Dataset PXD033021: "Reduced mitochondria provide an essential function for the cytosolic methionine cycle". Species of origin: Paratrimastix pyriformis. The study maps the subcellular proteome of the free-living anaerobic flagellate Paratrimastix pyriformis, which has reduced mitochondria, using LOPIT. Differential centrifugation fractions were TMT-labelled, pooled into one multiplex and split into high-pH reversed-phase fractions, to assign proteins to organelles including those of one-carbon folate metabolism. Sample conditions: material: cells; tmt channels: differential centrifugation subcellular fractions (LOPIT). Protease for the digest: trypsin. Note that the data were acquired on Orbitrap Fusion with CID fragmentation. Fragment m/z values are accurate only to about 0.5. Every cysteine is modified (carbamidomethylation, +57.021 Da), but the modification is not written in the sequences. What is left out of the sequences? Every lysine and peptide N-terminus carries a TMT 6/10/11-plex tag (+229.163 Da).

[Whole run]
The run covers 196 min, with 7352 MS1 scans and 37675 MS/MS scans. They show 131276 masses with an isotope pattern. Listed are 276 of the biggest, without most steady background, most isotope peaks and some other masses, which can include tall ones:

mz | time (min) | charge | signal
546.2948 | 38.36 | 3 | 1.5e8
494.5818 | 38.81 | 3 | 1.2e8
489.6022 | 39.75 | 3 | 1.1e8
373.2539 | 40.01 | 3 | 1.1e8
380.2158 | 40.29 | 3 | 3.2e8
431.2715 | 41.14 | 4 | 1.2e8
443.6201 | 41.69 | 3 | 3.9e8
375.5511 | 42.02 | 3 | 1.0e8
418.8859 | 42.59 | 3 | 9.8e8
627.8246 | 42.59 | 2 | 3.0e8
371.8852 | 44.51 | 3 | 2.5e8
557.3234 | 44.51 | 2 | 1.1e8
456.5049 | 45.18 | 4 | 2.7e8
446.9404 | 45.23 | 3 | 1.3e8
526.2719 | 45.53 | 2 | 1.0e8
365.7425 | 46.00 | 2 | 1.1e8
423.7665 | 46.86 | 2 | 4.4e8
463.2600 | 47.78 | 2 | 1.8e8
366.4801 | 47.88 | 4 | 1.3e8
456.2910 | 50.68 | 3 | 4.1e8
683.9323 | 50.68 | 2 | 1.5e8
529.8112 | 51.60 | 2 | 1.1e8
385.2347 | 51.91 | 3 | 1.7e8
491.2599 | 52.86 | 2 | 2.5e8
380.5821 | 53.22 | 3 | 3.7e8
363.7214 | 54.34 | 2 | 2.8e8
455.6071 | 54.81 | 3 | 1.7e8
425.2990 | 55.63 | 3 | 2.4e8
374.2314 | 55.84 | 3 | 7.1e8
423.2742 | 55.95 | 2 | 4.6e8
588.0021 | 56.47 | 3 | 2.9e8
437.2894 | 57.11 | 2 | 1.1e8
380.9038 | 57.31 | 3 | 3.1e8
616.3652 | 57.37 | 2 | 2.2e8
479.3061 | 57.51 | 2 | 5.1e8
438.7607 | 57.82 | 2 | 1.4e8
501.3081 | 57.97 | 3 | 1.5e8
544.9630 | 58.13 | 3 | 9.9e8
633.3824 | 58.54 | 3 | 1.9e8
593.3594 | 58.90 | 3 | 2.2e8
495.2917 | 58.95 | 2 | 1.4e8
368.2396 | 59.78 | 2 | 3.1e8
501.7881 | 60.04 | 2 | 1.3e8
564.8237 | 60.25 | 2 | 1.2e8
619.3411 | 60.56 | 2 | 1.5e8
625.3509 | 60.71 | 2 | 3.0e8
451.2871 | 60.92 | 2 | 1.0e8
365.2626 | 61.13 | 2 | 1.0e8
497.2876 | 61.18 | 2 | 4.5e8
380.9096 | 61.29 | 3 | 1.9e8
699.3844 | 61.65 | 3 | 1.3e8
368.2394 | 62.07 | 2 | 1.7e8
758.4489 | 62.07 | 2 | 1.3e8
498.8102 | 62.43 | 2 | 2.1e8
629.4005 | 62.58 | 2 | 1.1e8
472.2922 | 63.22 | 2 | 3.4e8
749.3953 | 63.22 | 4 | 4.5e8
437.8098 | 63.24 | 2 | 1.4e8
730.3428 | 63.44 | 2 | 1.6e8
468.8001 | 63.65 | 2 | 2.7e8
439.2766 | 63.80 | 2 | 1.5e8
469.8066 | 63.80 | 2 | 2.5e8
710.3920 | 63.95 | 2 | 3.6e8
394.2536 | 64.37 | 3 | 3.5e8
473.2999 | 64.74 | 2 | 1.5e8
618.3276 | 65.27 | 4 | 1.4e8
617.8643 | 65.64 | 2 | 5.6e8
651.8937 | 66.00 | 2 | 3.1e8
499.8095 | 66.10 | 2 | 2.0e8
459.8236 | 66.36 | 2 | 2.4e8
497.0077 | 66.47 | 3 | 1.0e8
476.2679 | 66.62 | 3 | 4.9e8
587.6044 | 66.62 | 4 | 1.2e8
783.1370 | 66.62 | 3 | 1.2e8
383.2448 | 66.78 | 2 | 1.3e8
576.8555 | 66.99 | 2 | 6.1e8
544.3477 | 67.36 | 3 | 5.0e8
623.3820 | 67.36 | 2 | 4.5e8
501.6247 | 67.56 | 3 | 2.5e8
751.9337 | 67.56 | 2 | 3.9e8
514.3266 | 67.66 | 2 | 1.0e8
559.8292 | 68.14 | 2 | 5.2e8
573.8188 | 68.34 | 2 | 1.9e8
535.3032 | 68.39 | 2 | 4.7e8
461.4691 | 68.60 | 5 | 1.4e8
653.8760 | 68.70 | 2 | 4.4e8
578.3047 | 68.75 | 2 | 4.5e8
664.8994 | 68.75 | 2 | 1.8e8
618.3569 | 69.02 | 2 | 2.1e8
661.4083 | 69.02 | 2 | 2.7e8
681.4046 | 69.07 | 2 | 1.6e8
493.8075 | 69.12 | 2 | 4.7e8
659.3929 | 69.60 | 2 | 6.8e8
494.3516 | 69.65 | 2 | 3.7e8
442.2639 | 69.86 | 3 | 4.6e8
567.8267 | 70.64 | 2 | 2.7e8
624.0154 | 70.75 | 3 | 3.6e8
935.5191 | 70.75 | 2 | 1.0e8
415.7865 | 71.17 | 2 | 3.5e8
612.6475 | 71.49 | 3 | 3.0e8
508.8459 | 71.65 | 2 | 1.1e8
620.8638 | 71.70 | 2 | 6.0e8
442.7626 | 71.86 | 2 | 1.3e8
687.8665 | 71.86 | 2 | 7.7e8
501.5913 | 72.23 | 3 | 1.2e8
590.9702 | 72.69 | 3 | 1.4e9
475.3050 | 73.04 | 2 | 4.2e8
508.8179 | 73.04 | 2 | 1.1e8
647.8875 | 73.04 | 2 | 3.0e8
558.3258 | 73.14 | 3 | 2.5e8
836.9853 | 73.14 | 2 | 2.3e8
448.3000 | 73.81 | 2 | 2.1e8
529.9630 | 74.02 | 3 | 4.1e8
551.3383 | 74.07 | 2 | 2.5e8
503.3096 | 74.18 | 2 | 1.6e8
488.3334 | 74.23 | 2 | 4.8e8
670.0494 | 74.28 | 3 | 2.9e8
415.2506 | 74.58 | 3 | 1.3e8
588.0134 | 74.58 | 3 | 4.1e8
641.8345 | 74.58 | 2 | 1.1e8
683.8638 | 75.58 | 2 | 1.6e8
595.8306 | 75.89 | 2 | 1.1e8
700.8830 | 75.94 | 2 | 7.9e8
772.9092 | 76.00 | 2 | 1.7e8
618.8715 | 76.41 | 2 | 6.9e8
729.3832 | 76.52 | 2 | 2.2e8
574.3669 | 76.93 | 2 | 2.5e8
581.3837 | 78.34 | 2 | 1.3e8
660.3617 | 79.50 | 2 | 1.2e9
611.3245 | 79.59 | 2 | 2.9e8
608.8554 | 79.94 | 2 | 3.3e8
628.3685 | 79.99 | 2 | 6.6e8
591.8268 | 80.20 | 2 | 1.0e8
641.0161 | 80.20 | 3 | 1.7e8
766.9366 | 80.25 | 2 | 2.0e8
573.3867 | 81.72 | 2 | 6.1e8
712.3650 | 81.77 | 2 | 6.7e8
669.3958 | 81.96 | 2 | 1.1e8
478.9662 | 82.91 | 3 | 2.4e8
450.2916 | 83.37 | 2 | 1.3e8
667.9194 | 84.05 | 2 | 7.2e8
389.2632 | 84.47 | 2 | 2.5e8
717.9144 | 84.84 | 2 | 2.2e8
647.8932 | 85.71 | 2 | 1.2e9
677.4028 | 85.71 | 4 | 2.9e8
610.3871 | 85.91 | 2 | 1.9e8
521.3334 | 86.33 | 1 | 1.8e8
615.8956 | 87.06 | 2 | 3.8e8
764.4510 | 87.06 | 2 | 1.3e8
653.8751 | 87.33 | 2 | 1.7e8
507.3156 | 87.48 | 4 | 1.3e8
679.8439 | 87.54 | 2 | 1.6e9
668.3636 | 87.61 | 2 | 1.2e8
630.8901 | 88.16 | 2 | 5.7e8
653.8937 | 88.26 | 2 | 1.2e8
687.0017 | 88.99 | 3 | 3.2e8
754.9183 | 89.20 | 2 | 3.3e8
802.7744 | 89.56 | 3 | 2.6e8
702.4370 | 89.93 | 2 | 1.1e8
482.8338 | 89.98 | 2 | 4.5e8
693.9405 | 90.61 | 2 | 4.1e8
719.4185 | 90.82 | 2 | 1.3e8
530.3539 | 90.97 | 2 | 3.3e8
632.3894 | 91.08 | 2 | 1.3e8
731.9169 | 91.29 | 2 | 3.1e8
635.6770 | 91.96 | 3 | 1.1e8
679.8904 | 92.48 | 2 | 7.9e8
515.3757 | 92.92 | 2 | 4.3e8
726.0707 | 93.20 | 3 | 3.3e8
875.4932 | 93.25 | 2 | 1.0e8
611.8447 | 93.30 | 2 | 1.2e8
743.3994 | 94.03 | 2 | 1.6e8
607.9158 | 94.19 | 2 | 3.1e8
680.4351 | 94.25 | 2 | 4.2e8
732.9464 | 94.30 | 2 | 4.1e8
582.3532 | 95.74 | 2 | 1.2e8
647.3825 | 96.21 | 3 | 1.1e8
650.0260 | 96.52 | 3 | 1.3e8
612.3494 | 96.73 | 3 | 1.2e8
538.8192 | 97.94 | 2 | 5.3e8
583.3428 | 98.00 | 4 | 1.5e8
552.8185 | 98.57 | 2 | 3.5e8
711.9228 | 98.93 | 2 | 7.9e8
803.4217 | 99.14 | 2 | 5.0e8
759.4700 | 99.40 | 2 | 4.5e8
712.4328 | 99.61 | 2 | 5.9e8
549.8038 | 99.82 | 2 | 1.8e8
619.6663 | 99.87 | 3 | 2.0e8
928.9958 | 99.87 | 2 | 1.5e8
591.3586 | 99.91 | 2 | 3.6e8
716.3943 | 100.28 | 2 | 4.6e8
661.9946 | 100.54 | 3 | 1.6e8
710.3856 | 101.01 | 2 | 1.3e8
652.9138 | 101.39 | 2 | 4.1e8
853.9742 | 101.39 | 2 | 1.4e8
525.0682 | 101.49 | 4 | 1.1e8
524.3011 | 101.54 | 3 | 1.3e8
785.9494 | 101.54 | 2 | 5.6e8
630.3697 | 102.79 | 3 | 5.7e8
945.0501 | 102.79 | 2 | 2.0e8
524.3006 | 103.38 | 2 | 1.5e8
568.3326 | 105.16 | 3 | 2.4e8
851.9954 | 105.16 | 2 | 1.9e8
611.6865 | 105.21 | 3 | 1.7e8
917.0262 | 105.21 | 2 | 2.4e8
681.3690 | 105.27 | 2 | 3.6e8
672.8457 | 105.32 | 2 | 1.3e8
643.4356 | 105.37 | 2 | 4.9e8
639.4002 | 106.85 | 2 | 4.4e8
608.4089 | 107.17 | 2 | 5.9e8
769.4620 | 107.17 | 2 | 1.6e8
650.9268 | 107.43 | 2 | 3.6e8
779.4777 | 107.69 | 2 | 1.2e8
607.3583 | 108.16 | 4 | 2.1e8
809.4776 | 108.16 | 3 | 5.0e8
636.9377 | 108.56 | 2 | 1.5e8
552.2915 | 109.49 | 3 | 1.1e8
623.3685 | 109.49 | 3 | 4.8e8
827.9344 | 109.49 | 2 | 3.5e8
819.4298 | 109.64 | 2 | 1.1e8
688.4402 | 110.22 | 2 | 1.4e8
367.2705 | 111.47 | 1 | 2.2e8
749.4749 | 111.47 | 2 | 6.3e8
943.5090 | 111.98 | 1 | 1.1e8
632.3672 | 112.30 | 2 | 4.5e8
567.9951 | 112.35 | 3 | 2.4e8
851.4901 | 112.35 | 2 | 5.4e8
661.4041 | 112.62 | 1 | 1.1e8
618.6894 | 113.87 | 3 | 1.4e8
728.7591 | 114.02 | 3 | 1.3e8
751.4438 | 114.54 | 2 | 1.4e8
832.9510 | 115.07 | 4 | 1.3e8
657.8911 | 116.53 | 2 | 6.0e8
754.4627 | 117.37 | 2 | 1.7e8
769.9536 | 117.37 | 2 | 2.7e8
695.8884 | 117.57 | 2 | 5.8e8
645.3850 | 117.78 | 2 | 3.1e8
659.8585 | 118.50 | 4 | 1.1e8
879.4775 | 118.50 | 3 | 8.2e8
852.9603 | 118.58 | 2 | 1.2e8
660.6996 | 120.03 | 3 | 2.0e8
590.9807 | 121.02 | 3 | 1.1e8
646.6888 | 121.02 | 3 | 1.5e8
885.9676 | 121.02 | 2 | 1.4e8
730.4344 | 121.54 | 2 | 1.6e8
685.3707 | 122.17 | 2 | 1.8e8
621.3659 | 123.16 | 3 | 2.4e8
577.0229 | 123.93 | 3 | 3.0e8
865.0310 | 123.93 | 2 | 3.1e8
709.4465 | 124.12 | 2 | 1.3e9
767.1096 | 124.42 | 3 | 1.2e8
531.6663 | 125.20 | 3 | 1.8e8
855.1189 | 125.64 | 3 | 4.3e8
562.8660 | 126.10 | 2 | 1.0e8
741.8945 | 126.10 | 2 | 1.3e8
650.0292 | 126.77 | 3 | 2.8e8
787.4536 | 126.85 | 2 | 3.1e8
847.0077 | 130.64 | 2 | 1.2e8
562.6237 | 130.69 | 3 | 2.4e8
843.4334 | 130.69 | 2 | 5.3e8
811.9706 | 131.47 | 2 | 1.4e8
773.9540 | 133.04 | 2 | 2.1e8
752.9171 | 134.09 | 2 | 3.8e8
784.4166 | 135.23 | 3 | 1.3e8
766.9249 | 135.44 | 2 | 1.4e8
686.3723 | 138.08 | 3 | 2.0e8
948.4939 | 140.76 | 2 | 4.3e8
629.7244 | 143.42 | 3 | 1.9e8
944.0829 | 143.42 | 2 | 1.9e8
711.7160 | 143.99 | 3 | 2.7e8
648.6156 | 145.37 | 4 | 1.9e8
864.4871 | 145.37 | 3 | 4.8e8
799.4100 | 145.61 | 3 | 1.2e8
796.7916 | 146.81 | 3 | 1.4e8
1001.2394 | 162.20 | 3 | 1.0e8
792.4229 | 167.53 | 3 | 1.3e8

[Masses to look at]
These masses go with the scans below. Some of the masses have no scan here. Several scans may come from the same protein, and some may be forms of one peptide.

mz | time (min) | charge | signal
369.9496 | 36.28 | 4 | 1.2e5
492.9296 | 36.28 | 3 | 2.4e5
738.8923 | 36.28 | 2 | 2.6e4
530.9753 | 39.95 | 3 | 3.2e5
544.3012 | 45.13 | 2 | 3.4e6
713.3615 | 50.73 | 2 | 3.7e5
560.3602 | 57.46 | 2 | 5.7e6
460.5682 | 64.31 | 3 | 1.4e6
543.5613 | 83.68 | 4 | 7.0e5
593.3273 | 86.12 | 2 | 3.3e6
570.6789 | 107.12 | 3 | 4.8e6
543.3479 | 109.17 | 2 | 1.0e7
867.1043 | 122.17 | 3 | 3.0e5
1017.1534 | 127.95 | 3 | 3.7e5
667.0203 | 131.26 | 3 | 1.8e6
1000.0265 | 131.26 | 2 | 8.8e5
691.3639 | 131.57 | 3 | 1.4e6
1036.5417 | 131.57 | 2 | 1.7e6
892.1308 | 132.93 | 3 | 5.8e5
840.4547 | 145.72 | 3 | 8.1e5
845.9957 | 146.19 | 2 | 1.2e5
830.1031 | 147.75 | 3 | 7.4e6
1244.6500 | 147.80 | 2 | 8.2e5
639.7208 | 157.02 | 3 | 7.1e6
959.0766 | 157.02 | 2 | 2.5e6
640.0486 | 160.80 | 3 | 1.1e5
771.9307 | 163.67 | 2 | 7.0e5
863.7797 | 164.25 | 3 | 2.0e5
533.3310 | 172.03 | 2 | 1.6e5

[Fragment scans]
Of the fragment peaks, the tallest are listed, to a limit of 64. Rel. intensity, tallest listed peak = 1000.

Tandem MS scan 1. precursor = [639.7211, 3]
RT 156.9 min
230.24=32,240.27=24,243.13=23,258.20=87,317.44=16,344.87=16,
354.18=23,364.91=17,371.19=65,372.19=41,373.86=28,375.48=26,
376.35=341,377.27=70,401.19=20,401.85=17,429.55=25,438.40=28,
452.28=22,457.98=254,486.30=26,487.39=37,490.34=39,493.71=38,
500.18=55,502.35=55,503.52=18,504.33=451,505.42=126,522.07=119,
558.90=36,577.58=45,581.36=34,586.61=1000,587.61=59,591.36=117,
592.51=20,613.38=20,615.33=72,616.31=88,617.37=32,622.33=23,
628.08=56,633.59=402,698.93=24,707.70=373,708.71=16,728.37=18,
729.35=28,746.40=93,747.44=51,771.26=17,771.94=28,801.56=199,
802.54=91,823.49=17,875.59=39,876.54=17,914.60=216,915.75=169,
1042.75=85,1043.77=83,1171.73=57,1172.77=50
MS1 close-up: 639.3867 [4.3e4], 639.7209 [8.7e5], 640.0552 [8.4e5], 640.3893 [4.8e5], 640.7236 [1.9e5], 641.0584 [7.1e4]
Shortlist:
#1 IFTPLLQELEQK - 0.99
Fragment assignments: 373.86 -> y4++ | 376.35 -> y1 | 377.27 -> y1 M+1 | 438.40 -> y5++ | 457.98 -> b6++ | 487.39 -> y2-NH3 | 490.34 -> b2 | 502.35 -> y6++ | 504.33 -> y2 | 505.42 -> y2 M+1 | 522.07 -> b7++ | 558.90 -> y7++ | 586.61 -> b8++ | 591.36 -> b3 | 592.51 -> b3 M+1 | 616.31 -> y3-NH3 | 617.37 -> y3-NH3 M+1 | 707.70 -> b10++ | 746.40 -> y4 | 747.44 -> y4 M+1 | 801.56 -> b5 | 802.54 -> b5 M+1 | 875.59 -> y5 | 876.54 -> y5 M+1 | 914.60 -> b6 | 1042.75 -> b7 | 1171.73 -> b8 | 1172.77 -> b8 M+1

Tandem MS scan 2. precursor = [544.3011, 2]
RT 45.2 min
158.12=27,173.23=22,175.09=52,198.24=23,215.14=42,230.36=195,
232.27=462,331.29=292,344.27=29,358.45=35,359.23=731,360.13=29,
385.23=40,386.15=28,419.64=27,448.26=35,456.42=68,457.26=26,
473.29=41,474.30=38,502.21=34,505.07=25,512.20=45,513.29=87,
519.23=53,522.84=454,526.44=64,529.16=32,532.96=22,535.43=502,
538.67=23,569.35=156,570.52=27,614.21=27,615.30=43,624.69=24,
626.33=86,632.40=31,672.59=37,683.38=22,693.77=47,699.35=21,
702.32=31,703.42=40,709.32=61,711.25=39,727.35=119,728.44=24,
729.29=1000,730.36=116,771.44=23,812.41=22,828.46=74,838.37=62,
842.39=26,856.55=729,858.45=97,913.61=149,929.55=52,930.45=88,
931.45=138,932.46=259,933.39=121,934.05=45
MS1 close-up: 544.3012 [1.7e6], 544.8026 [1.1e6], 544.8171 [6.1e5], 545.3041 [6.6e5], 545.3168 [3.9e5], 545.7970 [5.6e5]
Shortlist:
#1 EPIGTEGR - 0.99
Fragment assignments: 158.12 -> y1-NH3 | 175.09 -> y1 | 215.14 -> y2-NH3 | 232.27 -> y2 | 331.29 -> a1 | 359.23 -> b1 | 360.13 -> b1 M+1 | 456.42 -> b2 | 457.26 -> b2 M+1 | 502.21 -> y5-NH3 | 519.23 -> y5 | 535.43 -> precursor-H2O++ | 569.35 -> b3 | 570.52 -> b3 M+1 | 615.30 -> y6-NH3 | 626.33 -> b4 | 632.40 -> y6 | 709.32 -> b5-H2O | 727.35 -> b5 | 728.44 -> b5 M+1 | 729.29 -> y7 | 730.36 -> y7 M+1 | 838.37 -> b6-H2O | 856.55 -> b6 | 913.61 -> b7

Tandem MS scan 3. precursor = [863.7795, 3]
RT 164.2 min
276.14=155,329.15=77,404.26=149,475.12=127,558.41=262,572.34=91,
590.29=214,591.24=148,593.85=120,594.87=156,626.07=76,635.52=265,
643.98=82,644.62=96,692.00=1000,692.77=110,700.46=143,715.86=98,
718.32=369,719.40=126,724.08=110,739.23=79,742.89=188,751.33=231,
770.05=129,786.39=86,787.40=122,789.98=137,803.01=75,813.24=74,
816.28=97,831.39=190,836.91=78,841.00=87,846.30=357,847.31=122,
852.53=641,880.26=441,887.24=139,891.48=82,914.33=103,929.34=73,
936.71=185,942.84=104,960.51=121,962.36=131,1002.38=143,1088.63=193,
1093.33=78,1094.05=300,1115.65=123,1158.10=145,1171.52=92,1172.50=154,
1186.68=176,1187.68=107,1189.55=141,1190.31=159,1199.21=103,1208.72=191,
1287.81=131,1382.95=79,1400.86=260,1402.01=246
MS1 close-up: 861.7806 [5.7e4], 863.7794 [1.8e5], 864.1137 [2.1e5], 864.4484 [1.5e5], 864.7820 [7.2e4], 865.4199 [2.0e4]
Shortlist:
#1 ESQLAEDIATITQEIQDAQTR - 0.99
Fragment assignments: 276.14 -> y2 | 404.26 -> y3 | 590.29 -> y5 | 635.52 -> b10-H2O++ | 644.62 -> b10++ | 692.00 -> b11-H2O++ | 718.32 -> y6 | 719.40 -> y6 M+1 | 751.33 -> b12++ | 831.39 -> y7 | 880.26 -> b14++ | 936.71 -> b15++ | 960.51 -> y8 | 1002.38 -> b7 | 1088.63 -> y9 | 1094.05 -> b18++ | 1115.65 -> b8 | 1186.68 -> b9 | 1187.68 -> b9 M+1 | 1189.55 -> y10 | 1199.21 -> b20-H2O++ | 1287.81 -> b10 | 1400.86 -> b11 | 1402.01 -> b11 M+1

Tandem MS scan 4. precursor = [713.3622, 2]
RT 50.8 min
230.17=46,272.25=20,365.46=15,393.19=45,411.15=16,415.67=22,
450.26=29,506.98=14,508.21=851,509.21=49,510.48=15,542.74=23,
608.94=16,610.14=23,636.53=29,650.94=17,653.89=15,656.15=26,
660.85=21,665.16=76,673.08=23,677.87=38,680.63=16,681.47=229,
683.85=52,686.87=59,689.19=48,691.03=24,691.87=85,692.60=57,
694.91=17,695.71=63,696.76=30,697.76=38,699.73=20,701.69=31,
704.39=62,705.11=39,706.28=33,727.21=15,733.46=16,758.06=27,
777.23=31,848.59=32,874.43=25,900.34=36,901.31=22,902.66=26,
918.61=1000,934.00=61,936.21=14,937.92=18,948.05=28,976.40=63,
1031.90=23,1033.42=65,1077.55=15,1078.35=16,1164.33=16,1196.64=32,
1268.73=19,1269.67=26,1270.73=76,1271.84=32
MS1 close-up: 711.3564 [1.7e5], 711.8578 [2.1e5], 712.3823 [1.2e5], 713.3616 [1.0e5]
Shortlist:
#1 YDPTAAQTSSR - 0.99
Fragment assignments: 393.19 -> b1 | 450.26 -> y4 | 508.21 -> b2 | 509.21 -> b2 M+1 | 704.39 -> precursor-H2O++ | 706.28 -> b4 | 777.23 -> b5 | 900.34 -> y9-H2O | 918.61 -> y9 | 976.40 -> b7 | 1033.42 -> y10

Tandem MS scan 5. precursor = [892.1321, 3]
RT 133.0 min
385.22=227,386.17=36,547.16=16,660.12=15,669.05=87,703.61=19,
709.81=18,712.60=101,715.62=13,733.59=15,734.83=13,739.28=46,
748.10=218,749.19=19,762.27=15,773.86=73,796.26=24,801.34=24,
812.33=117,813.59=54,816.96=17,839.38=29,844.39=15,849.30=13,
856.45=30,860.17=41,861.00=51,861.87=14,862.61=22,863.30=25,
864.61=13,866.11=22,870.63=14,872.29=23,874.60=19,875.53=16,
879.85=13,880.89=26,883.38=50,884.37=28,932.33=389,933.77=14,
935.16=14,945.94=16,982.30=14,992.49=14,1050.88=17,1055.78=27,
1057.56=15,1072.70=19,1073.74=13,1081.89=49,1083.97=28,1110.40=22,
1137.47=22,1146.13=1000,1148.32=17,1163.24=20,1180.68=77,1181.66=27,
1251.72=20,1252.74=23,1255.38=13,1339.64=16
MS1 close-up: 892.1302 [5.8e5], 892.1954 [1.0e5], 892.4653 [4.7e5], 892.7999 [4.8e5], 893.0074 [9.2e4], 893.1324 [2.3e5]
Shortlist:
#1 AFRPYDIMLSAPEAAPTTGAPPTA - 0.99
Fragment assignments: 385.22 -> y4 | 386.17 -> y4 M+1 | 669.05 -> b9++ | 712.60 -> b10++ | 748.10 -> b11++ | 812.33 -> y9 | 861.00 -> b13++ | 883.38 -> y10 | 884.37 -> y10 M+1 | 932.33 -> b15++ | 1081.89 -> b18++ | 1110.40 -> b19++ | 1180.68 -> y13 | 1181.66 -> y13 M+1 | 1251.72 -> y14

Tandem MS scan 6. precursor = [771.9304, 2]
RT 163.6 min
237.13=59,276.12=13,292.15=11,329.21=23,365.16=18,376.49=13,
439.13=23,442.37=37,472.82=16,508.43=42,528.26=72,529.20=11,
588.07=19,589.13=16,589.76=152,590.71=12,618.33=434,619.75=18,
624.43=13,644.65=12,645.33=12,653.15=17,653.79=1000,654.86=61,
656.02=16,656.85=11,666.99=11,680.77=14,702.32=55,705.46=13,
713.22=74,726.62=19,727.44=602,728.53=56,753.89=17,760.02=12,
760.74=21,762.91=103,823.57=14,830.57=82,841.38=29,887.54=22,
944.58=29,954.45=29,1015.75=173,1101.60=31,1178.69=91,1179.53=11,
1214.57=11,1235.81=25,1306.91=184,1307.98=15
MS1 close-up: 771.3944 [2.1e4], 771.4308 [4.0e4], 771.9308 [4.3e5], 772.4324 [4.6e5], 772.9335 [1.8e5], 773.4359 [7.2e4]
Shortlist: unknown

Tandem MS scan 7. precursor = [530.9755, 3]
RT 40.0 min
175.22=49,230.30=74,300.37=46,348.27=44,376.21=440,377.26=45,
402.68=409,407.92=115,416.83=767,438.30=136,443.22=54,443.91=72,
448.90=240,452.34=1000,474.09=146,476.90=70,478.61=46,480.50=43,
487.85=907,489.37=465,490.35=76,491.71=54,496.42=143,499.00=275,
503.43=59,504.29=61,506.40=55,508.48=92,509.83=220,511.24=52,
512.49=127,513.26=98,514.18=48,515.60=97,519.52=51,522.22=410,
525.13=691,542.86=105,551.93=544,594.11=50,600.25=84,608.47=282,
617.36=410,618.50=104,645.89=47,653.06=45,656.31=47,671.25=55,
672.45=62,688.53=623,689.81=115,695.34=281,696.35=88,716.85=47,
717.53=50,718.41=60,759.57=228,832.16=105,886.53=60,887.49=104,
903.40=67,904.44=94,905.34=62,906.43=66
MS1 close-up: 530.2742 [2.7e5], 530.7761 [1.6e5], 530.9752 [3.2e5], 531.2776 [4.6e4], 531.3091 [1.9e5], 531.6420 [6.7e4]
Shortlist:
#1 AHAADHAAQLK - 0.99
Fragment assignments: 348.27 -> b5++ | 376.21 -> y1 | 377.26 -> y1 M+1 | 407.92 -> b6-H2O++ | 416.83 -> b6++ | 438.30 -> b2 | 448.90 -> y6++ | 452.34 -> b7++ | 487.85 -> b8++ | 489.37 -> y2 | 490.35 -> y2 M+1 | 506.40 -> y7++ | 525.13 -> precursor-H2O+++ | 542.86 -> b9-H2O++ | 551.93 -> b9++ | 608.47 -> b10++ | 617.36 -> y3 | 618.50 -> y3 M+1 | 645.89 -> y10++ | 688.53 -> y4 | 695.34 -> b5 | 696.35 -> b5 M+1 | 759.57 -> y5 | 903.40 -> b7

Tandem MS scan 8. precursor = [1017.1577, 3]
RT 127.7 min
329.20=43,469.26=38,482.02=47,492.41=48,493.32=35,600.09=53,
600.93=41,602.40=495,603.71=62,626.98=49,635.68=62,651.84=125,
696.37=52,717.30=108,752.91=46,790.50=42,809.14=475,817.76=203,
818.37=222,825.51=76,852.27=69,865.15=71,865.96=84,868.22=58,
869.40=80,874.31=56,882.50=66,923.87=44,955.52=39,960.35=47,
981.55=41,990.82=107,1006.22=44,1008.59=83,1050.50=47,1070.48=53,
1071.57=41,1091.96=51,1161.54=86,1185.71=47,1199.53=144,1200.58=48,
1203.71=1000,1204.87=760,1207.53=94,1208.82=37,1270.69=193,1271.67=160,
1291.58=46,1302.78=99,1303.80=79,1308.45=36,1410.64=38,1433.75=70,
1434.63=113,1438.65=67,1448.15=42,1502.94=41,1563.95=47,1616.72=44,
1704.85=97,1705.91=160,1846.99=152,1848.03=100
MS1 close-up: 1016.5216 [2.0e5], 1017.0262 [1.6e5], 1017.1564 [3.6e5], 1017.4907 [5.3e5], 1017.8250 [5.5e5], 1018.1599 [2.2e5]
Shortlist:
#1 YVFNDSDEAYNSLVPGSHEQVFFR - 0.99
Fragment assignments: 469.26 -> y3 | 482.02 -> y7++ | 492.41 -> b2 | 602.40 -> y10++ | 651.84 -> y11++ | 696.37 -> y5 | 809.14 -> y14++ | 817.76 -> b12++ | 825.51 -> y6 | 955.52 -> b6 | 981.55 -> y17-H2O++ | 990.82 -> y17++ | 1070.48 -> b7 | 1071.57 -> b7 M+1 | 1185.71 -> y10-H2O | 1199.53 -> b8 | 1200.58 -> b8 M+1 | 1203.71 -> y10 | 1204.87 -> y10 M+1 | 1270.69 -> b9 | 1271.67 -> b9 M+1 | 1302.78 -> y11 | 1303.80 -> y11 M+1 | 1433.75 -> b10 | 1502.94 -> y13 | 1846.99 -> b14 | 1848.03 -> b14 M+1

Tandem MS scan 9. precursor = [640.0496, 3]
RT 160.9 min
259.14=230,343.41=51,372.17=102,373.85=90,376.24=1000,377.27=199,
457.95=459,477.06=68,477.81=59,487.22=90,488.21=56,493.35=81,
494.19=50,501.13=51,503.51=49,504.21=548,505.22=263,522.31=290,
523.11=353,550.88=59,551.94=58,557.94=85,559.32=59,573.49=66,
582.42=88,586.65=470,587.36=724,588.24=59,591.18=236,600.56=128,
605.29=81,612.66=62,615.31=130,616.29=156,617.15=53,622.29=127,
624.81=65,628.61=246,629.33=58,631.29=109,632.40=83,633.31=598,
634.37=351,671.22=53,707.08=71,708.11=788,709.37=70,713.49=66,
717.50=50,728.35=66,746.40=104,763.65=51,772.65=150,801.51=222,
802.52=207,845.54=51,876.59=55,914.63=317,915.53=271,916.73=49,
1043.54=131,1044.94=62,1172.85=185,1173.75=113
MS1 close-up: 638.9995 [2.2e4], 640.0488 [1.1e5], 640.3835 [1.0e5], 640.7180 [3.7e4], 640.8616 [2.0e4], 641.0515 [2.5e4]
Relative to scan 1, the neutral mass is about 0.99 Da heavier. Shared peaks include scan 1's b7++, b8++, b10++, y1, y2, y4, y4++ and y7++.
Shortlist:
#1 IFTPLLQ(+0.98)ELEQK - 0.95
Fragment assignments: 373.85 -> y4++ | 376.24 -> y1 | 377.27 -> y1 M+1 | 457.95 -> b6++ | 487.22 -> y2-NH3 | 504.21 -> y2 | 522.31 -> b7++ | 559.32 -> y7++ | 586.65 -> b8++ | 591.18 -> b3 | 615.31 -> y3-H2O | 616.29 -> y3-NH3 or y8++ | 633.31 -> y3 | 708.11 -> b10++ | 728.35 -> y4-H2O | 746.40 -> y4 | 801.51 -> b5 | 914.63 -> b6 | 1043.54 -> b7 | 1172.85 -> b8 | 1173.75 -> b8 M+1

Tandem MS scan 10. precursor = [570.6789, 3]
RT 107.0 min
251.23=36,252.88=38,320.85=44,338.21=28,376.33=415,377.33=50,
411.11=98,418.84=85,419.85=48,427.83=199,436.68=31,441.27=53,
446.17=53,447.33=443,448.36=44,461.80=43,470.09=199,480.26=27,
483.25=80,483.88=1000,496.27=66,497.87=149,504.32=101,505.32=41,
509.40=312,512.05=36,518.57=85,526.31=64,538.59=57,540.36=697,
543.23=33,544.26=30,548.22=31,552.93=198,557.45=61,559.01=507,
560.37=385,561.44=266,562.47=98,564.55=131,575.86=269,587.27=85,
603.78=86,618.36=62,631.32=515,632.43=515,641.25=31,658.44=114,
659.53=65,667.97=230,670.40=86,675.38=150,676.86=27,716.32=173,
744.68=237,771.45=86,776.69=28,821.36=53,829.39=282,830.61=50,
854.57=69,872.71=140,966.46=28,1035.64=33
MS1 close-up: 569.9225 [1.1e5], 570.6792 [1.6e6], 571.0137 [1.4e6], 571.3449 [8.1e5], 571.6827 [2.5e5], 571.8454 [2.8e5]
Shortlist:
#1 ELDELHLAIAK - 0.99
Fragment assignments: 376.33 -> y1 | 377.33 -> y1 M+1 | 441.27 -> y6++ | 447.33 -> y2 | 448.36 -> y2 M+1 | 483.88 -> b6++ | 497.87 -> y7++ | 540.36 -> b7++ | 560.37 -> y3 | 575.86 -> b8++ | 587.27 -> b3 | 631.32 -> y4 | 632.43 -> b9++ | 667.97 -> b10++ | 716.32 -> b4 | 829.39 -> b5 | 966.46 -> b6

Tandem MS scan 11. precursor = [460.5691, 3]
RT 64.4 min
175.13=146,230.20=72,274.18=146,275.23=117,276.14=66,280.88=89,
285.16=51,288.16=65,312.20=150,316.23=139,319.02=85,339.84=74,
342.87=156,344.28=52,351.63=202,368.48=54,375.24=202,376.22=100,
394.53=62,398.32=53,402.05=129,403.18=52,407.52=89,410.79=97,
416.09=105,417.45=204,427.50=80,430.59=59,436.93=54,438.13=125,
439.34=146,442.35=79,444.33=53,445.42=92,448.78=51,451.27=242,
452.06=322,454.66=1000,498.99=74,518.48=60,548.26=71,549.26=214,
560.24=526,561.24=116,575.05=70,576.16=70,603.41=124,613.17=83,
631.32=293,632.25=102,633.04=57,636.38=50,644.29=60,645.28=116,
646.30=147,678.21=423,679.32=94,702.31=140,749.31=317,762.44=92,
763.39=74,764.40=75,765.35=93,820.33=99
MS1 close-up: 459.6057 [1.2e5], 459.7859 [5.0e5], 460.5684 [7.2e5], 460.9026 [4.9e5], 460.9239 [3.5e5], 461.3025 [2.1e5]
Shortlist:
#1 DGFEAATFHR - 0.99
Fragment assignments: 175.13 -> y1 | 230.20 -> y3++ | 312.20 -> y2 | 316.23 -> y5++ | 351.63 -> y6++ | 375.24 -> b5++ | 410.79 -> b6++ | 416.09 -> y7++ | 452.06 -> b7-H2O++ | 454.66 -> precursor-H2O+++ | 549.26 -> b3 | 560.24 -> y4 | 561.24 -> y4 M+1 | 603.41 -> b9++ | 631.32 -> y5 | 632.25 -> y5 M+1 | 678.21 -> b4 | 679.32 -> b4 M+1 | 702.31 -> y6 | 749.31 -> b5 | 820.33 -> b6

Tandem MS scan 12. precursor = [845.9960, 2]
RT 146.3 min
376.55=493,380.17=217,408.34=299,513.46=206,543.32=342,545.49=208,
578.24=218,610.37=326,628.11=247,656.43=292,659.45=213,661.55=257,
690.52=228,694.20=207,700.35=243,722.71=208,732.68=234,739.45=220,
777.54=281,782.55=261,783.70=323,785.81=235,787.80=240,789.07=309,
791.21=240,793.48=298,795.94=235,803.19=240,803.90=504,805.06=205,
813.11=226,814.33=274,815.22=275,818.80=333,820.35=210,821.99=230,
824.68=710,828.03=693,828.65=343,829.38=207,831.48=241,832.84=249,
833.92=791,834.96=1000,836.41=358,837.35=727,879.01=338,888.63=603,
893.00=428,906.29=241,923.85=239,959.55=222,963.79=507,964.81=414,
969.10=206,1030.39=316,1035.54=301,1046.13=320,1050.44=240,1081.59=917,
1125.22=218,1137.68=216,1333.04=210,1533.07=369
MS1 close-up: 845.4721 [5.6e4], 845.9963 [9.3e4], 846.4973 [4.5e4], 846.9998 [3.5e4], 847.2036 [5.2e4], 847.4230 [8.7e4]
Shortlist:
#1 VTLLFYDSFK - 0.95
Fragment assignments: 376.55 -> y1 | 543.32 -> b3 | 610.37 -> y3 | 656.43 -> b4 | 837.35 -> precursor-H2O++ | 888.63 -> y5 | 1035.54 -> y6 | 1081.59 -> b7

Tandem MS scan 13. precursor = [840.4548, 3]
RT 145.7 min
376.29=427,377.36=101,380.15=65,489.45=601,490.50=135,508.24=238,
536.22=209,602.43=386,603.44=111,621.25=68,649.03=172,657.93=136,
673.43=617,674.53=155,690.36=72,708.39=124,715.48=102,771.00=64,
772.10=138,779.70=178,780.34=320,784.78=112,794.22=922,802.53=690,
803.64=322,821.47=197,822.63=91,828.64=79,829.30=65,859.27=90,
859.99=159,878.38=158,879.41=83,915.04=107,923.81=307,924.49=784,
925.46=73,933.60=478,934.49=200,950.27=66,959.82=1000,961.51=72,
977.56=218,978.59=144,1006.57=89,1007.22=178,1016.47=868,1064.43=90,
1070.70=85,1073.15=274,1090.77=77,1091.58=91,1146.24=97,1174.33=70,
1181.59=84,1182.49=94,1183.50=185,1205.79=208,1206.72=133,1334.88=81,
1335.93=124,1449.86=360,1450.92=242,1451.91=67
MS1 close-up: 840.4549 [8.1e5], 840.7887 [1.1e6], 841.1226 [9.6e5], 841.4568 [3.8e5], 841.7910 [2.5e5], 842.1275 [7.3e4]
Shortlist:
#1 YDLSIGVLDEDHMEALLK - 0.99
Fragment assignments: 376.29 -> y1 | 377.36 -> y1 M+1 | 489.45 -> y2 | 490.50 -> y2 M+1 | 508.24 -> b2 | 602.43 -> y3 | 621.25 -> b3 | 649.03 -> y9-H2O++ | 657.93 -> y9++ | 673.43 -> y4 | 674.53 -> y4 M+1 | 690.36 -> b4-H2O | 708.39 -> b4 | 715.48 -> y10++ | 772.10 -> y11++ | 794.22 -> b12++ | 802.53 -> y5 | 803.64 -> y5 M+1 | 821.47 -> b5 or y12++ | 878.38 -> b6 | 879.41 -> b6 M+1 | 915.04 -> b14-H2O++ | 923.81 -> b14++ | 933.60 -> y6 | 934.49 -> y6 M+1 | 959.82 -> b15++ | 977.56 -> b7 | 978.59 -> b7 M+1 | 1006.57 -> y16++ | 1016.47 -> b16++ | 1070.70 -> y7 | 1090.77 -> b8 | 1205.79 -> b9 | 1206.72 -> b9 M+1 | 1449.86 -> b11 | 1450.92 -> b11 M+1

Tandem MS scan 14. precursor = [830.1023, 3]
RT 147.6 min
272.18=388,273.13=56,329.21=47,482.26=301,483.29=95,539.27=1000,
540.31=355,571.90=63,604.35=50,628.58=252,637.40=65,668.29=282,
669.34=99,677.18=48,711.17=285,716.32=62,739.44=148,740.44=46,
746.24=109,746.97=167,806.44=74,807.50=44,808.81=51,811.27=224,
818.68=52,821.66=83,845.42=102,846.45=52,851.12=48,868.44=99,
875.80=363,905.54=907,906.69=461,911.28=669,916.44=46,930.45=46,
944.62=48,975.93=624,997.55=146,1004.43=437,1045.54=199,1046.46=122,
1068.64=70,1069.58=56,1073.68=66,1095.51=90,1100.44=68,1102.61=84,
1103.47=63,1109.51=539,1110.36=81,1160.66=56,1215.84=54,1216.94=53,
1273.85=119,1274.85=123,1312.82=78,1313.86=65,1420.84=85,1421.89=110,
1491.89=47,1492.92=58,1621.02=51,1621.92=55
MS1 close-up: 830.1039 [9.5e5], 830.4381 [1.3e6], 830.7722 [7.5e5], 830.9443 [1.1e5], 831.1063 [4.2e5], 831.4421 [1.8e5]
Shortlist:
#1 VQFSDVPASLFAEEAEGPIPR - 0.99
Fragment assignments: 272.18 -> y2 | 329.21 -> b1 | 482.26 -> y4 | 483.29 -> y4 M+1 | 539.27 -> y5 | 540.31 -> y5 M+1 | 604.35 -> b3 | 628.58 -> b10-H2O++ | 637.40 -> b10++ | 668.29 -> y6 | 669.34 -> y6 M+1 | 711.17 -> b11++ | 739.44 -> y7 | 740.44 -> y7 M+1 | 746.24 -> b12++ | 806.44 -> b5 | 807.50 -> b5 M+1 | 811.27 -> b13++ | 868.44 -> y8 | 875.80 -> b14++ | 905.54 -> b6 | 906.69 -> b6 M+1 | 911.28 -> b15++ | 975.93 -> b16++ | 997.55 -> y9 | 1004.43 -> b17++ | 1045.54 -> a8 | 1068.64 -> y10 | 1069.58 -> y10 M+1 | 1073.68 -> b8 | 1109.51 -> b19++ | 1160.66 -> b9 | 1273.85 -> b10 | 1420.84 -> b11 | 1491.89 -> b12 | 1621.02 -> b13 | 1621.92 -> b13 M+1

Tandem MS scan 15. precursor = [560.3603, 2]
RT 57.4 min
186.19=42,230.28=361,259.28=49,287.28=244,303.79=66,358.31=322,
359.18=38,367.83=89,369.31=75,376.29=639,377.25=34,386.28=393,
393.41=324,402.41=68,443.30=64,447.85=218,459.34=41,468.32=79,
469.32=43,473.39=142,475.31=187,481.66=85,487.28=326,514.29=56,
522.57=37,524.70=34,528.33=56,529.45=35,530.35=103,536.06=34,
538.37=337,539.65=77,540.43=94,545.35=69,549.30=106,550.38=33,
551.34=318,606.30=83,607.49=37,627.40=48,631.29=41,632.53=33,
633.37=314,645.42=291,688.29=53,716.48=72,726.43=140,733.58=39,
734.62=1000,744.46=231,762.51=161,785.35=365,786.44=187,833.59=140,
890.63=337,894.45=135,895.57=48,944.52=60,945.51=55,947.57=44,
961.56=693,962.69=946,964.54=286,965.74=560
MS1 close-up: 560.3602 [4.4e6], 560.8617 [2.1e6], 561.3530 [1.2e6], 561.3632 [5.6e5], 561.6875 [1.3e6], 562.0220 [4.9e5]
Shortlist:
#1 GVTASVK - 0.75
Fragment assignments: 259.28 -> a1 | 287.28 -> b1 | 358.31 -> a2 | 367.83 -> y5++ | 376.29 -> y1 | 377.25 -> y1 M+1 | 386.28 -> b2 | 459.34 -> a3 | 475.31 -> y2 | 487.28 -> b3 | 530.35 -> a4 | 540.43 -> b4-H2O | 545.35 -> y3-NH3 | 551.34 -> precursor-H2O++ | 627.40 -> b5-H2O | 633.37 -> y4 | 645.42 -> b5 | 726.43 -> b6-H2O | 734.62 -> y5 | 744.46 -> b6 | 833.59 -> y6

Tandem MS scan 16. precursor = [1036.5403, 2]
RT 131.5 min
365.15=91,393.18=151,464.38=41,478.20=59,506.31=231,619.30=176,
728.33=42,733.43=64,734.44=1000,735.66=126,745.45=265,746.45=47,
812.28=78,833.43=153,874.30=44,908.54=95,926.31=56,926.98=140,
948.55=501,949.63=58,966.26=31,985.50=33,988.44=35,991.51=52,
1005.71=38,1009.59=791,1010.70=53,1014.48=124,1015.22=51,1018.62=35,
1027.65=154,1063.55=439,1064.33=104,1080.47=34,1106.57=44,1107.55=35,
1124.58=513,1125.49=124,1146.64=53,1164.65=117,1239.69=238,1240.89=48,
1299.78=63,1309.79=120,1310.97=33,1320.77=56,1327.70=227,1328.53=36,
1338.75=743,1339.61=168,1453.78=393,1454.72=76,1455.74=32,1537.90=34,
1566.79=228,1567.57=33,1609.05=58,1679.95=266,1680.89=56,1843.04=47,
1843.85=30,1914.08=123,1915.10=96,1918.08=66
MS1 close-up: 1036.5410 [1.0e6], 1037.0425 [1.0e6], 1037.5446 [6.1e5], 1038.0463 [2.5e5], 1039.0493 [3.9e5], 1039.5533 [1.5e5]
Shortlist:
#1 YLLDVDDTYPLATTSR - 0.99
Fragment assignments: 365.15 -> a1 | 393.18 -> b1 | 464.38 -> y4 | 478.20 -> a2 | 506.31 -> b2 | 619.30 -> b3 | 728.33 -> y7-NH3 | 734.44 -> b4 | 745.45 -> y7 | 746.45 -> y7 M+1 | 833.43 -> b5 | 908.54 -> y8 | 948.55 -> b6 | 949.63 -> b6 M+1 | 991.51 -> y9-H2O | 1009.59 -> y9 | 1010.70 -> y9 M+1 | 1027.65 -> precursor-H2O++ | 1063.55 -> b7 | 1106.57 -> y10-H2O | 1124.58 -> y10 | 1125.49 -> y10 M+1 | 1146.64 -> b8-H2O | 1164.65 -> b8 | 1239.69 -> y11 | 1240.89 -> y11 M+1 | 1299.78 -> a9 | 1309.79 -> b9-H2O | 1310.97 -> b9-H2O M+1 | 1320.77 -> y12-H2O | 1327.70 -> b9 | 1328.53 -> b9 M+1 | 1338.75 -> y12 | 1339.61 -> y12 M+1 | 1453.78 -> y13 | 1454.72 -> y13 M+1 | 1537.90 -> b11 | 1566.79 -> y14 | 1609.05 -> b12 | 1679.95 -> y15 | 1680.89 -> y15 M+1

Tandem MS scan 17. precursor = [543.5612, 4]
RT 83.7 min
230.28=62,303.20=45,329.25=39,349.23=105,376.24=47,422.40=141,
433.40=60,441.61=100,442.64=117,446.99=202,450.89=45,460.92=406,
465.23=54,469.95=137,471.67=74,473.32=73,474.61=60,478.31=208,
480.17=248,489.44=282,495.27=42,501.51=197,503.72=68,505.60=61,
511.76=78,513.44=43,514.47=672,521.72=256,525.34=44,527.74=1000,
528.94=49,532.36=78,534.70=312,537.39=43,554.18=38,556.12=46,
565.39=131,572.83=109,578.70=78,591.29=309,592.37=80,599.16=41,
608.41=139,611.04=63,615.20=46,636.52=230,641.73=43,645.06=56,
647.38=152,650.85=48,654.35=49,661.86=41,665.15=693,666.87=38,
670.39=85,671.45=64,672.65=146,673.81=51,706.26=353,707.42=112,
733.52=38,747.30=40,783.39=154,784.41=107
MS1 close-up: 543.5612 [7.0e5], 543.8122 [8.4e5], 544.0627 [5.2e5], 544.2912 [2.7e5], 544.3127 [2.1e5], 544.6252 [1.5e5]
Shortlist:
#1 VIVEKPFGHDLESSR - 0.99
Fragment assignments: 329.25 -> b1 | 349.23 -> y3 | 422.40 -> y7++ | 450.89 -> y8++ | 478.31 -> y4 | 489.44 -> b9+++ | 501.51 -> y11+++ | 513.44 -> a3 | 514.47 -> b5++ | 527.74 -> b10+++ | 572.83 -> y10++ | 591.29 -> y5 | 592.37 -> y5 M+1 | 636.52 -> b7++ | 665.15 -> b8++ | 670.39 -> b4 | 706.26 -> y6 | 707.42 -> y6 M+1 | 733.52 -> b9++

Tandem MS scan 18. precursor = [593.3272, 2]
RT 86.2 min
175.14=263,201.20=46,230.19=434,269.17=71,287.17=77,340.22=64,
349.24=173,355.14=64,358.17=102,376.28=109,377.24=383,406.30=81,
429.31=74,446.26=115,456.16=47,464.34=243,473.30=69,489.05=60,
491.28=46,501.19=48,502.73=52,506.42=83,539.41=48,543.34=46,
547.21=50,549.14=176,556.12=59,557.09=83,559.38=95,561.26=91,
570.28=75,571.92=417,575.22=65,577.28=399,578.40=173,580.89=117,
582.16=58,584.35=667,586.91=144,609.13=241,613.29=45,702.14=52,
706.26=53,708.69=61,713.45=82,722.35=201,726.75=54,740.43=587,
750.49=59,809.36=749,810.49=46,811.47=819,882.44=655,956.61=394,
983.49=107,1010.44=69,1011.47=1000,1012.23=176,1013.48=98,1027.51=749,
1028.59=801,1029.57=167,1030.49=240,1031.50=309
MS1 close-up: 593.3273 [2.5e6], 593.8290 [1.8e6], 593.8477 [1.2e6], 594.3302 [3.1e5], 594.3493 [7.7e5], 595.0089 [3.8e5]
Shortlist:
#1 FSIYAAER - 0.95
Fragment assignments: 175.14 -> y1 | 287.17 -> y2-NH3 | 349.24 -> a1 | 358.17 -> y3-NH3 | 377.24 -> b1 | 446.26 -> b2-H2O or y4 | 464.34 -> b2 | 559.38 -> b3-H2O | 577.28 -> b3 | 578.40 -> b3 M+1 | 584.35 -> precursor-H2O++ | 609.13 -> y5 | 722.35 -> y6 | 740.43 -> b4 | 809.36 -> y7 | 810.49 -> y7 M+1 | 811.47 -> b5 | 882.44 -> b6 | 983.49 -> a7 | 1011.47 -> b7

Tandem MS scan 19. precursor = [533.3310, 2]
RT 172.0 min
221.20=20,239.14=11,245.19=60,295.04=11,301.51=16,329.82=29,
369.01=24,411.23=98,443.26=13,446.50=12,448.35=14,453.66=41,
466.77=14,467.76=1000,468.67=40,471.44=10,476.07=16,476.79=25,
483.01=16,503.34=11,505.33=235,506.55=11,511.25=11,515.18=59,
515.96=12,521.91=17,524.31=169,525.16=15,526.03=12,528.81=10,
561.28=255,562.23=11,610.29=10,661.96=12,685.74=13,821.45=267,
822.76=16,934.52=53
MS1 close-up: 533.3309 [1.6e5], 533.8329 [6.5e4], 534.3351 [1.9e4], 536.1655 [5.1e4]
Shortlist:
#1 AFIPYLL - 0.98
Fragment assignments: 245.19 -> y2 | 505.33 -> y4 | 524.31 -> precursor-H2O++ | 561.28 -> b3 | 562.23 -> b3 M+1 | 821.45 -> b5 | 934.52 -> b6

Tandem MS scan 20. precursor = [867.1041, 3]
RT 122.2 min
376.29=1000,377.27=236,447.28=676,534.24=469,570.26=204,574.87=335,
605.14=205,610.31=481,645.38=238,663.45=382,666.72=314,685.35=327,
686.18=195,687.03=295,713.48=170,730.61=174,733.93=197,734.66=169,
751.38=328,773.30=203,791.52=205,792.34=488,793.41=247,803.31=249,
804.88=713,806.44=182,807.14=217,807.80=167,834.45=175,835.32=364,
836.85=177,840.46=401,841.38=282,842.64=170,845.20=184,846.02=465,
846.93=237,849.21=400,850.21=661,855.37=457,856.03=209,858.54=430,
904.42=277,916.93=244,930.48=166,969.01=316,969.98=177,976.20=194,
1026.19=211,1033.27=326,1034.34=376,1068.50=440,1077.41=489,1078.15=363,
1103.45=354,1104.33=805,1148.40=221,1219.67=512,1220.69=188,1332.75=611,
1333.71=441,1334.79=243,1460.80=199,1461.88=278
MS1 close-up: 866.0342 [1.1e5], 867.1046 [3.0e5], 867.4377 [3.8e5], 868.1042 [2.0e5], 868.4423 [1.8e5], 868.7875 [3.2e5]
Shortlist:
#1 AQEEFDQAAIQFEAEESAK - 0.99
Fragment assignments: 376.29 -> y1 | 377.27 -> y1 M+1 | 447.28 -> y2 | 534.24 -> y3 | 570.26 -> y8++ | 610.31 -> b9++ | 645.38 -> y4-H2O | 663.45 -> y4 | 666.72 -> b10++ | 792.34 -> y5 | 793.41 -> y5 M+1 | 804.88 -> b12++ | 806.44 -> a5 | 834.45 -> b5 | 904.42 -> b14++ | 969.01 -> b15++ | 1033.27 -> b16++ | 1077.41 -> b7 or b17++ | 1148.40 -> b8 | 1219.67 -> b9 | 1220.69 -> b9 M+1 | 1332.75 -> b10 | 1333.71 -> b10 M+1 | 1460.80 -> b11

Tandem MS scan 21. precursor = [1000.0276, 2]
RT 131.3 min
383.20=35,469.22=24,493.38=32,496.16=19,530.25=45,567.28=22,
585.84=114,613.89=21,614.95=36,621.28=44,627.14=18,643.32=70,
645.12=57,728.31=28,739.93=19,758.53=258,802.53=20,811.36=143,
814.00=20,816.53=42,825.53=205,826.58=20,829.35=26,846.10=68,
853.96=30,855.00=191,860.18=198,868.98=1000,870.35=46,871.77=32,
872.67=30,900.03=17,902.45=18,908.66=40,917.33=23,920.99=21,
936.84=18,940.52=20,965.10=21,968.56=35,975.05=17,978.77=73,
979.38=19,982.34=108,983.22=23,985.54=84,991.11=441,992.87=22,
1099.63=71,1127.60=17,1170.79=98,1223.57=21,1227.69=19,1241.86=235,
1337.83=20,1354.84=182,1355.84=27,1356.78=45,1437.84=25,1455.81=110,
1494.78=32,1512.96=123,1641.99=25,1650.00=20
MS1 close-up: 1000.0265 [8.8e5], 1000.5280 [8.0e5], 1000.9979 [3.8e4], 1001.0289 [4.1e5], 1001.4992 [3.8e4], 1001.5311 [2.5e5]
Shortlist:
#1 QTAIDNLNAALTGHSPF - 0.99
Fragment assignments: 469.22 -> y4-H2O | 530.25 -> b3 | 643.32 -> b4 | 758.53 -> b5 or y7 | 811.36 -> y8-H2O | 825.53 -> b14++ | 829.35 -> y8 | 860.18 -> b15-H2O++ | 868.98 -> b15++ | 968.56 -> b7-NH3 | 985.54 -> b7 | 991.11 -> precursor-H2O++ | 1099.63 -> b8 | 1170.79 -> b9 | 1241.86 -> y12 or b10 | 1337.83 -> b11-NH3 | 1354.84 -> b11 | 1355.84 -> b11 M+1 | 1356.78 -> y13 | 1437.84 -> b12-H2O | 1455.81 -> b12 | 1494.78 -> b13-H2O | 1512.96 -> b13 | 1641.99 -> y16 | 1650.00 -> b14

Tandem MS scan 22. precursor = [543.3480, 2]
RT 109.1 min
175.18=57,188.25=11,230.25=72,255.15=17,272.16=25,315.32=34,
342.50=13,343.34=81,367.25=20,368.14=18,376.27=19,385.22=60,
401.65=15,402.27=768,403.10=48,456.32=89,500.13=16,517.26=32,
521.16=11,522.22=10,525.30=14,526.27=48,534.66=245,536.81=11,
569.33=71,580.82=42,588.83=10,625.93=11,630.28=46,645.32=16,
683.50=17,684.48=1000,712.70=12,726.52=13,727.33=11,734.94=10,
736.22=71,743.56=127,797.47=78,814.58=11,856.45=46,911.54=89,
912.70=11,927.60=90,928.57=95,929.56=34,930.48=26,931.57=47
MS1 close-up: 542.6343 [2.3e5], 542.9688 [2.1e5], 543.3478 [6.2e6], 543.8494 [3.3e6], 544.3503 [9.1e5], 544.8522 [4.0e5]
Shortlist:
#1 LLLDLNR - 0.99
Fragment assignments: 175.18 -> y1 | 272.16 -> y2-NH3 | 315.32 -> a1 | 343.34 -> b1 | 385.22 -> y3-NH3 | 402.27 -> y3 | 403.10 -> y3 M+1 | 456.32 -> b2 | 517.26 -> y4 | 534.66 -> precursor-H2O++ | 569.33 -> b3 | 630.28 -> y5 | 684.48 -> b4 | 743.56 -> y6 | 797.47 -> b5 | 911.54 -> b6 | 912.70 -> b6 M+1

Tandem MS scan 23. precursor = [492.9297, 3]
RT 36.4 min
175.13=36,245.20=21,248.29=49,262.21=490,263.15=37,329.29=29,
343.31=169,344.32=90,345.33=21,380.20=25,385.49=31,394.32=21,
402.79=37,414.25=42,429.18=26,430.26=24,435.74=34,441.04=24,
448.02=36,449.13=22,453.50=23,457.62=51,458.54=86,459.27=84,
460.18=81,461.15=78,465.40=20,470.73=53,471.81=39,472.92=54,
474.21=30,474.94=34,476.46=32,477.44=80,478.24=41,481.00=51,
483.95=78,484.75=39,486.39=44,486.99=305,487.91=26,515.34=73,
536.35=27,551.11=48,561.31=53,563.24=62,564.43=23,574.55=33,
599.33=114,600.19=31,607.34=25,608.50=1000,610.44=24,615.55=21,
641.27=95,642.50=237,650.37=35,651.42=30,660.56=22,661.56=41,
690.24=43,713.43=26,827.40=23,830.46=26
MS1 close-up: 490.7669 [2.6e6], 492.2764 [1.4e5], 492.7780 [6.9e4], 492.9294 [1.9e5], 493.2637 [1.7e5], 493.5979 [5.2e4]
Shortlist:
#1 VPHSHELADSR - 0.99
Fragment assignments: 175.13 -> y1 | 262.21 -> y2 | 329.29 -> b1 | 458.54 -> b6++ | 486.99 -> precursor-H2O+++ | 561.31 -> y5 | 563.24 -> b3 | 564.43 -> b3 M+1 | 599.33 -> b9-H2O++ | 608.50 -> b9++ | 650.37 -> b4 | 690.24 -> y6 | 827.40 -> y7

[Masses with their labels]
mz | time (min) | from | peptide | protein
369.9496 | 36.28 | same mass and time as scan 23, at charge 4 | VPHSHELADSR | Uncharacterized protein (A0ABQ8UHQ2)
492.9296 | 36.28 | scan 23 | VPHSHELADSR | Uncharacterized protein (A0ABQ8UHQ2)
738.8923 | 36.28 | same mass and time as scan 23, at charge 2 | VPHSHELADSR | Uncharacterized protein (A0ABQ8UHQ2)
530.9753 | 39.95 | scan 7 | AHAADHAAQLK | Cell division cycle protein 27 (A0ABQ8ULF0)
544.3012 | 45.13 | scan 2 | EPIGTEGR | Glucose-6-phosphate 1-dehydrogenase (A0ABQ8UN60)
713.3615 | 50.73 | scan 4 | YDPTAAQTSSR | G-patch domain protein (A0ABQ8UC12)
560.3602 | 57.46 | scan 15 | GVTASVK (uncertain) | ABC transporter H family member 2 (A0ABQ8UHH4), if the peptide is right
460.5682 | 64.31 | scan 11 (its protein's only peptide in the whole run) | DGFEAATFHR | Uncharacterized protein (A0ABQ8U645) (rests on one peptide)
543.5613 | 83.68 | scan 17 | VIVEKPFGHDLESSR | Glucose-6-phosphate 1-dehydrogenase (A0ABQ8UN60)
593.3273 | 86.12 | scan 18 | FSIYAAER | Cell division cycle protein 27 (A0ABQ8ULF0)
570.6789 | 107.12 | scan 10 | ELDELHLAIAK | Cell division cycle protein 27 (A0ABQ8ULF0)
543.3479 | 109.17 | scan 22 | LLLDLNR | ABC transporter H family member 2 (A0ABQ8UHH4)
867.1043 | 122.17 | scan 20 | AQEEFDQAAIQFEAEESAK | Cilia- and flagella-associated protein 57 (A0ABQ8UP30)
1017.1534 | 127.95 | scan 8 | YVFNDSDEAYNSLVPGSHEQVFFR | Uncharacterized protein (A0ABQ8UHQ2)
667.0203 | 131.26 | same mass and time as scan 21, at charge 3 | QTAIDNLNAALTGHSPF | ABC transporter H family member 2 (A0ABQ8UHH4)
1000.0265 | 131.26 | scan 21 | QTAIDNLNAALTGHSPF | ABC transporter H family member 2 (A0ABQ8UHH4)
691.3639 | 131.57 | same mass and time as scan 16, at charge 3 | YLLDVDDTYPLATTSR | Cell division cycle protein 27 (A0ABQ8ULF0)
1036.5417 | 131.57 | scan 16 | YLLDVDDTYPLATTSR | Cell division cycle protein 27 (A0ABQ8ULF0)
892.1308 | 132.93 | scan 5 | AFRPYDIMLSAPEAAPTTGAPPTA | G-patch domain protein (A0ABQ8UC12)
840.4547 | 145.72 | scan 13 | YDLSIGVLDEDHMEALLK | Uncharacterized protein (A0ABQ8UHQ2)
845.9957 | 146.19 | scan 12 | VTLLFYDSFK | Cell division cycle protein 27 (A0ABQ8ULF0)
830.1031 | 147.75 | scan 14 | VQFSDVPASLFAEEAEGPIPR | Glucose-6-phosphate 1-dehydrogenase (A0ABQ8UN60)
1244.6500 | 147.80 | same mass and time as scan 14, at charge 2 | VQFSDVPASLFAEEAEGPIPR | Glucose-6-phosphate 1-dehydrogenase (A0ABQ8UN60)
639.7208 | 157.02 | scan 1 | IFTPLLQELEQK | Glucose-6-phosphate 1-dehydrogenase (A0ABQ8UN60)
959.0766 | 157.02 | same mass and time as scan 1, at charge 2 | IFTPLLQELEQK | Glucose-6-phosphate 1-dehydrogenase (A0ABQ8UN60)
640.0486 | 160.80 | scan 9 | IFTPLLQ(+0.98)ELEQK | Glucose-6-phosphate 1-dehydrogenase (A0ABQ8UN60)
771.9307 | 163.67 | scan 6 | unlabelled | -
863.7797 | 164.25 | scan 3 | ESQLAEDIATITQEIQDAQTR | Cilia- and flagella-associated protein 57 (A0ABQ8UP30)
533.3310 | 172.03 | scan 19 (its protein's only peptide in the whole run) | AFIPYLL | 3-oxo-5-alpha-steroid 4-dehydrogenase (A0ABQ8UIW7) (rests on one peptide)

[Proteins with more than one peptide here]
- Scans 1, 2, 9, 14 and 17: 4 peptides of Glucose-6-phosphate 1-dehydrogenase (PAPYR_3263, A0ABQ8UN60). These scans cover residues 724-738, 796-803, 925-945 and 1022-1033 of its 1077 residues.
- Scans 3 and 20: 2 peptides of Cilia- and flagella-associated protein 57 (PAPYR_3217, A0ABQ8UP30). These scans cover residues 794-812 and 883-903 of its 1497 residues.
- Scans 4 and 5: 2 peptides of G-patch domain protein (PAPYR_7847, A0ABQ8UC12). These scans cover residues 1825-1835 and 2384-2407 of its 2407 residues.
- Scans 7, 10, 12, 16 and 18: 5 peptides of Cell division cycle protein 27 (PAPYR_3745, A0ABQ8ULF0). These scans cover residues 487-494, 1361-1376, 1540-1549, 1609-1619 and 1719-1729 of its 4010 residues.
- Scans 8, 13 and 23: 3 peptides of Uncharacterized protein (PAPYR_6449, A0ABQ8UHQ2). These scans cover residues 17-40 and 302-330 of its 499 residues.
- Scans 21 and 22: 2 peptides of ABC transporter H family member 2 (PAPYR_7262, A0ABQ8UHH4). These scans cover residues 228-234 and 276-292 of its 880 residues. Scan 15 may belong here too.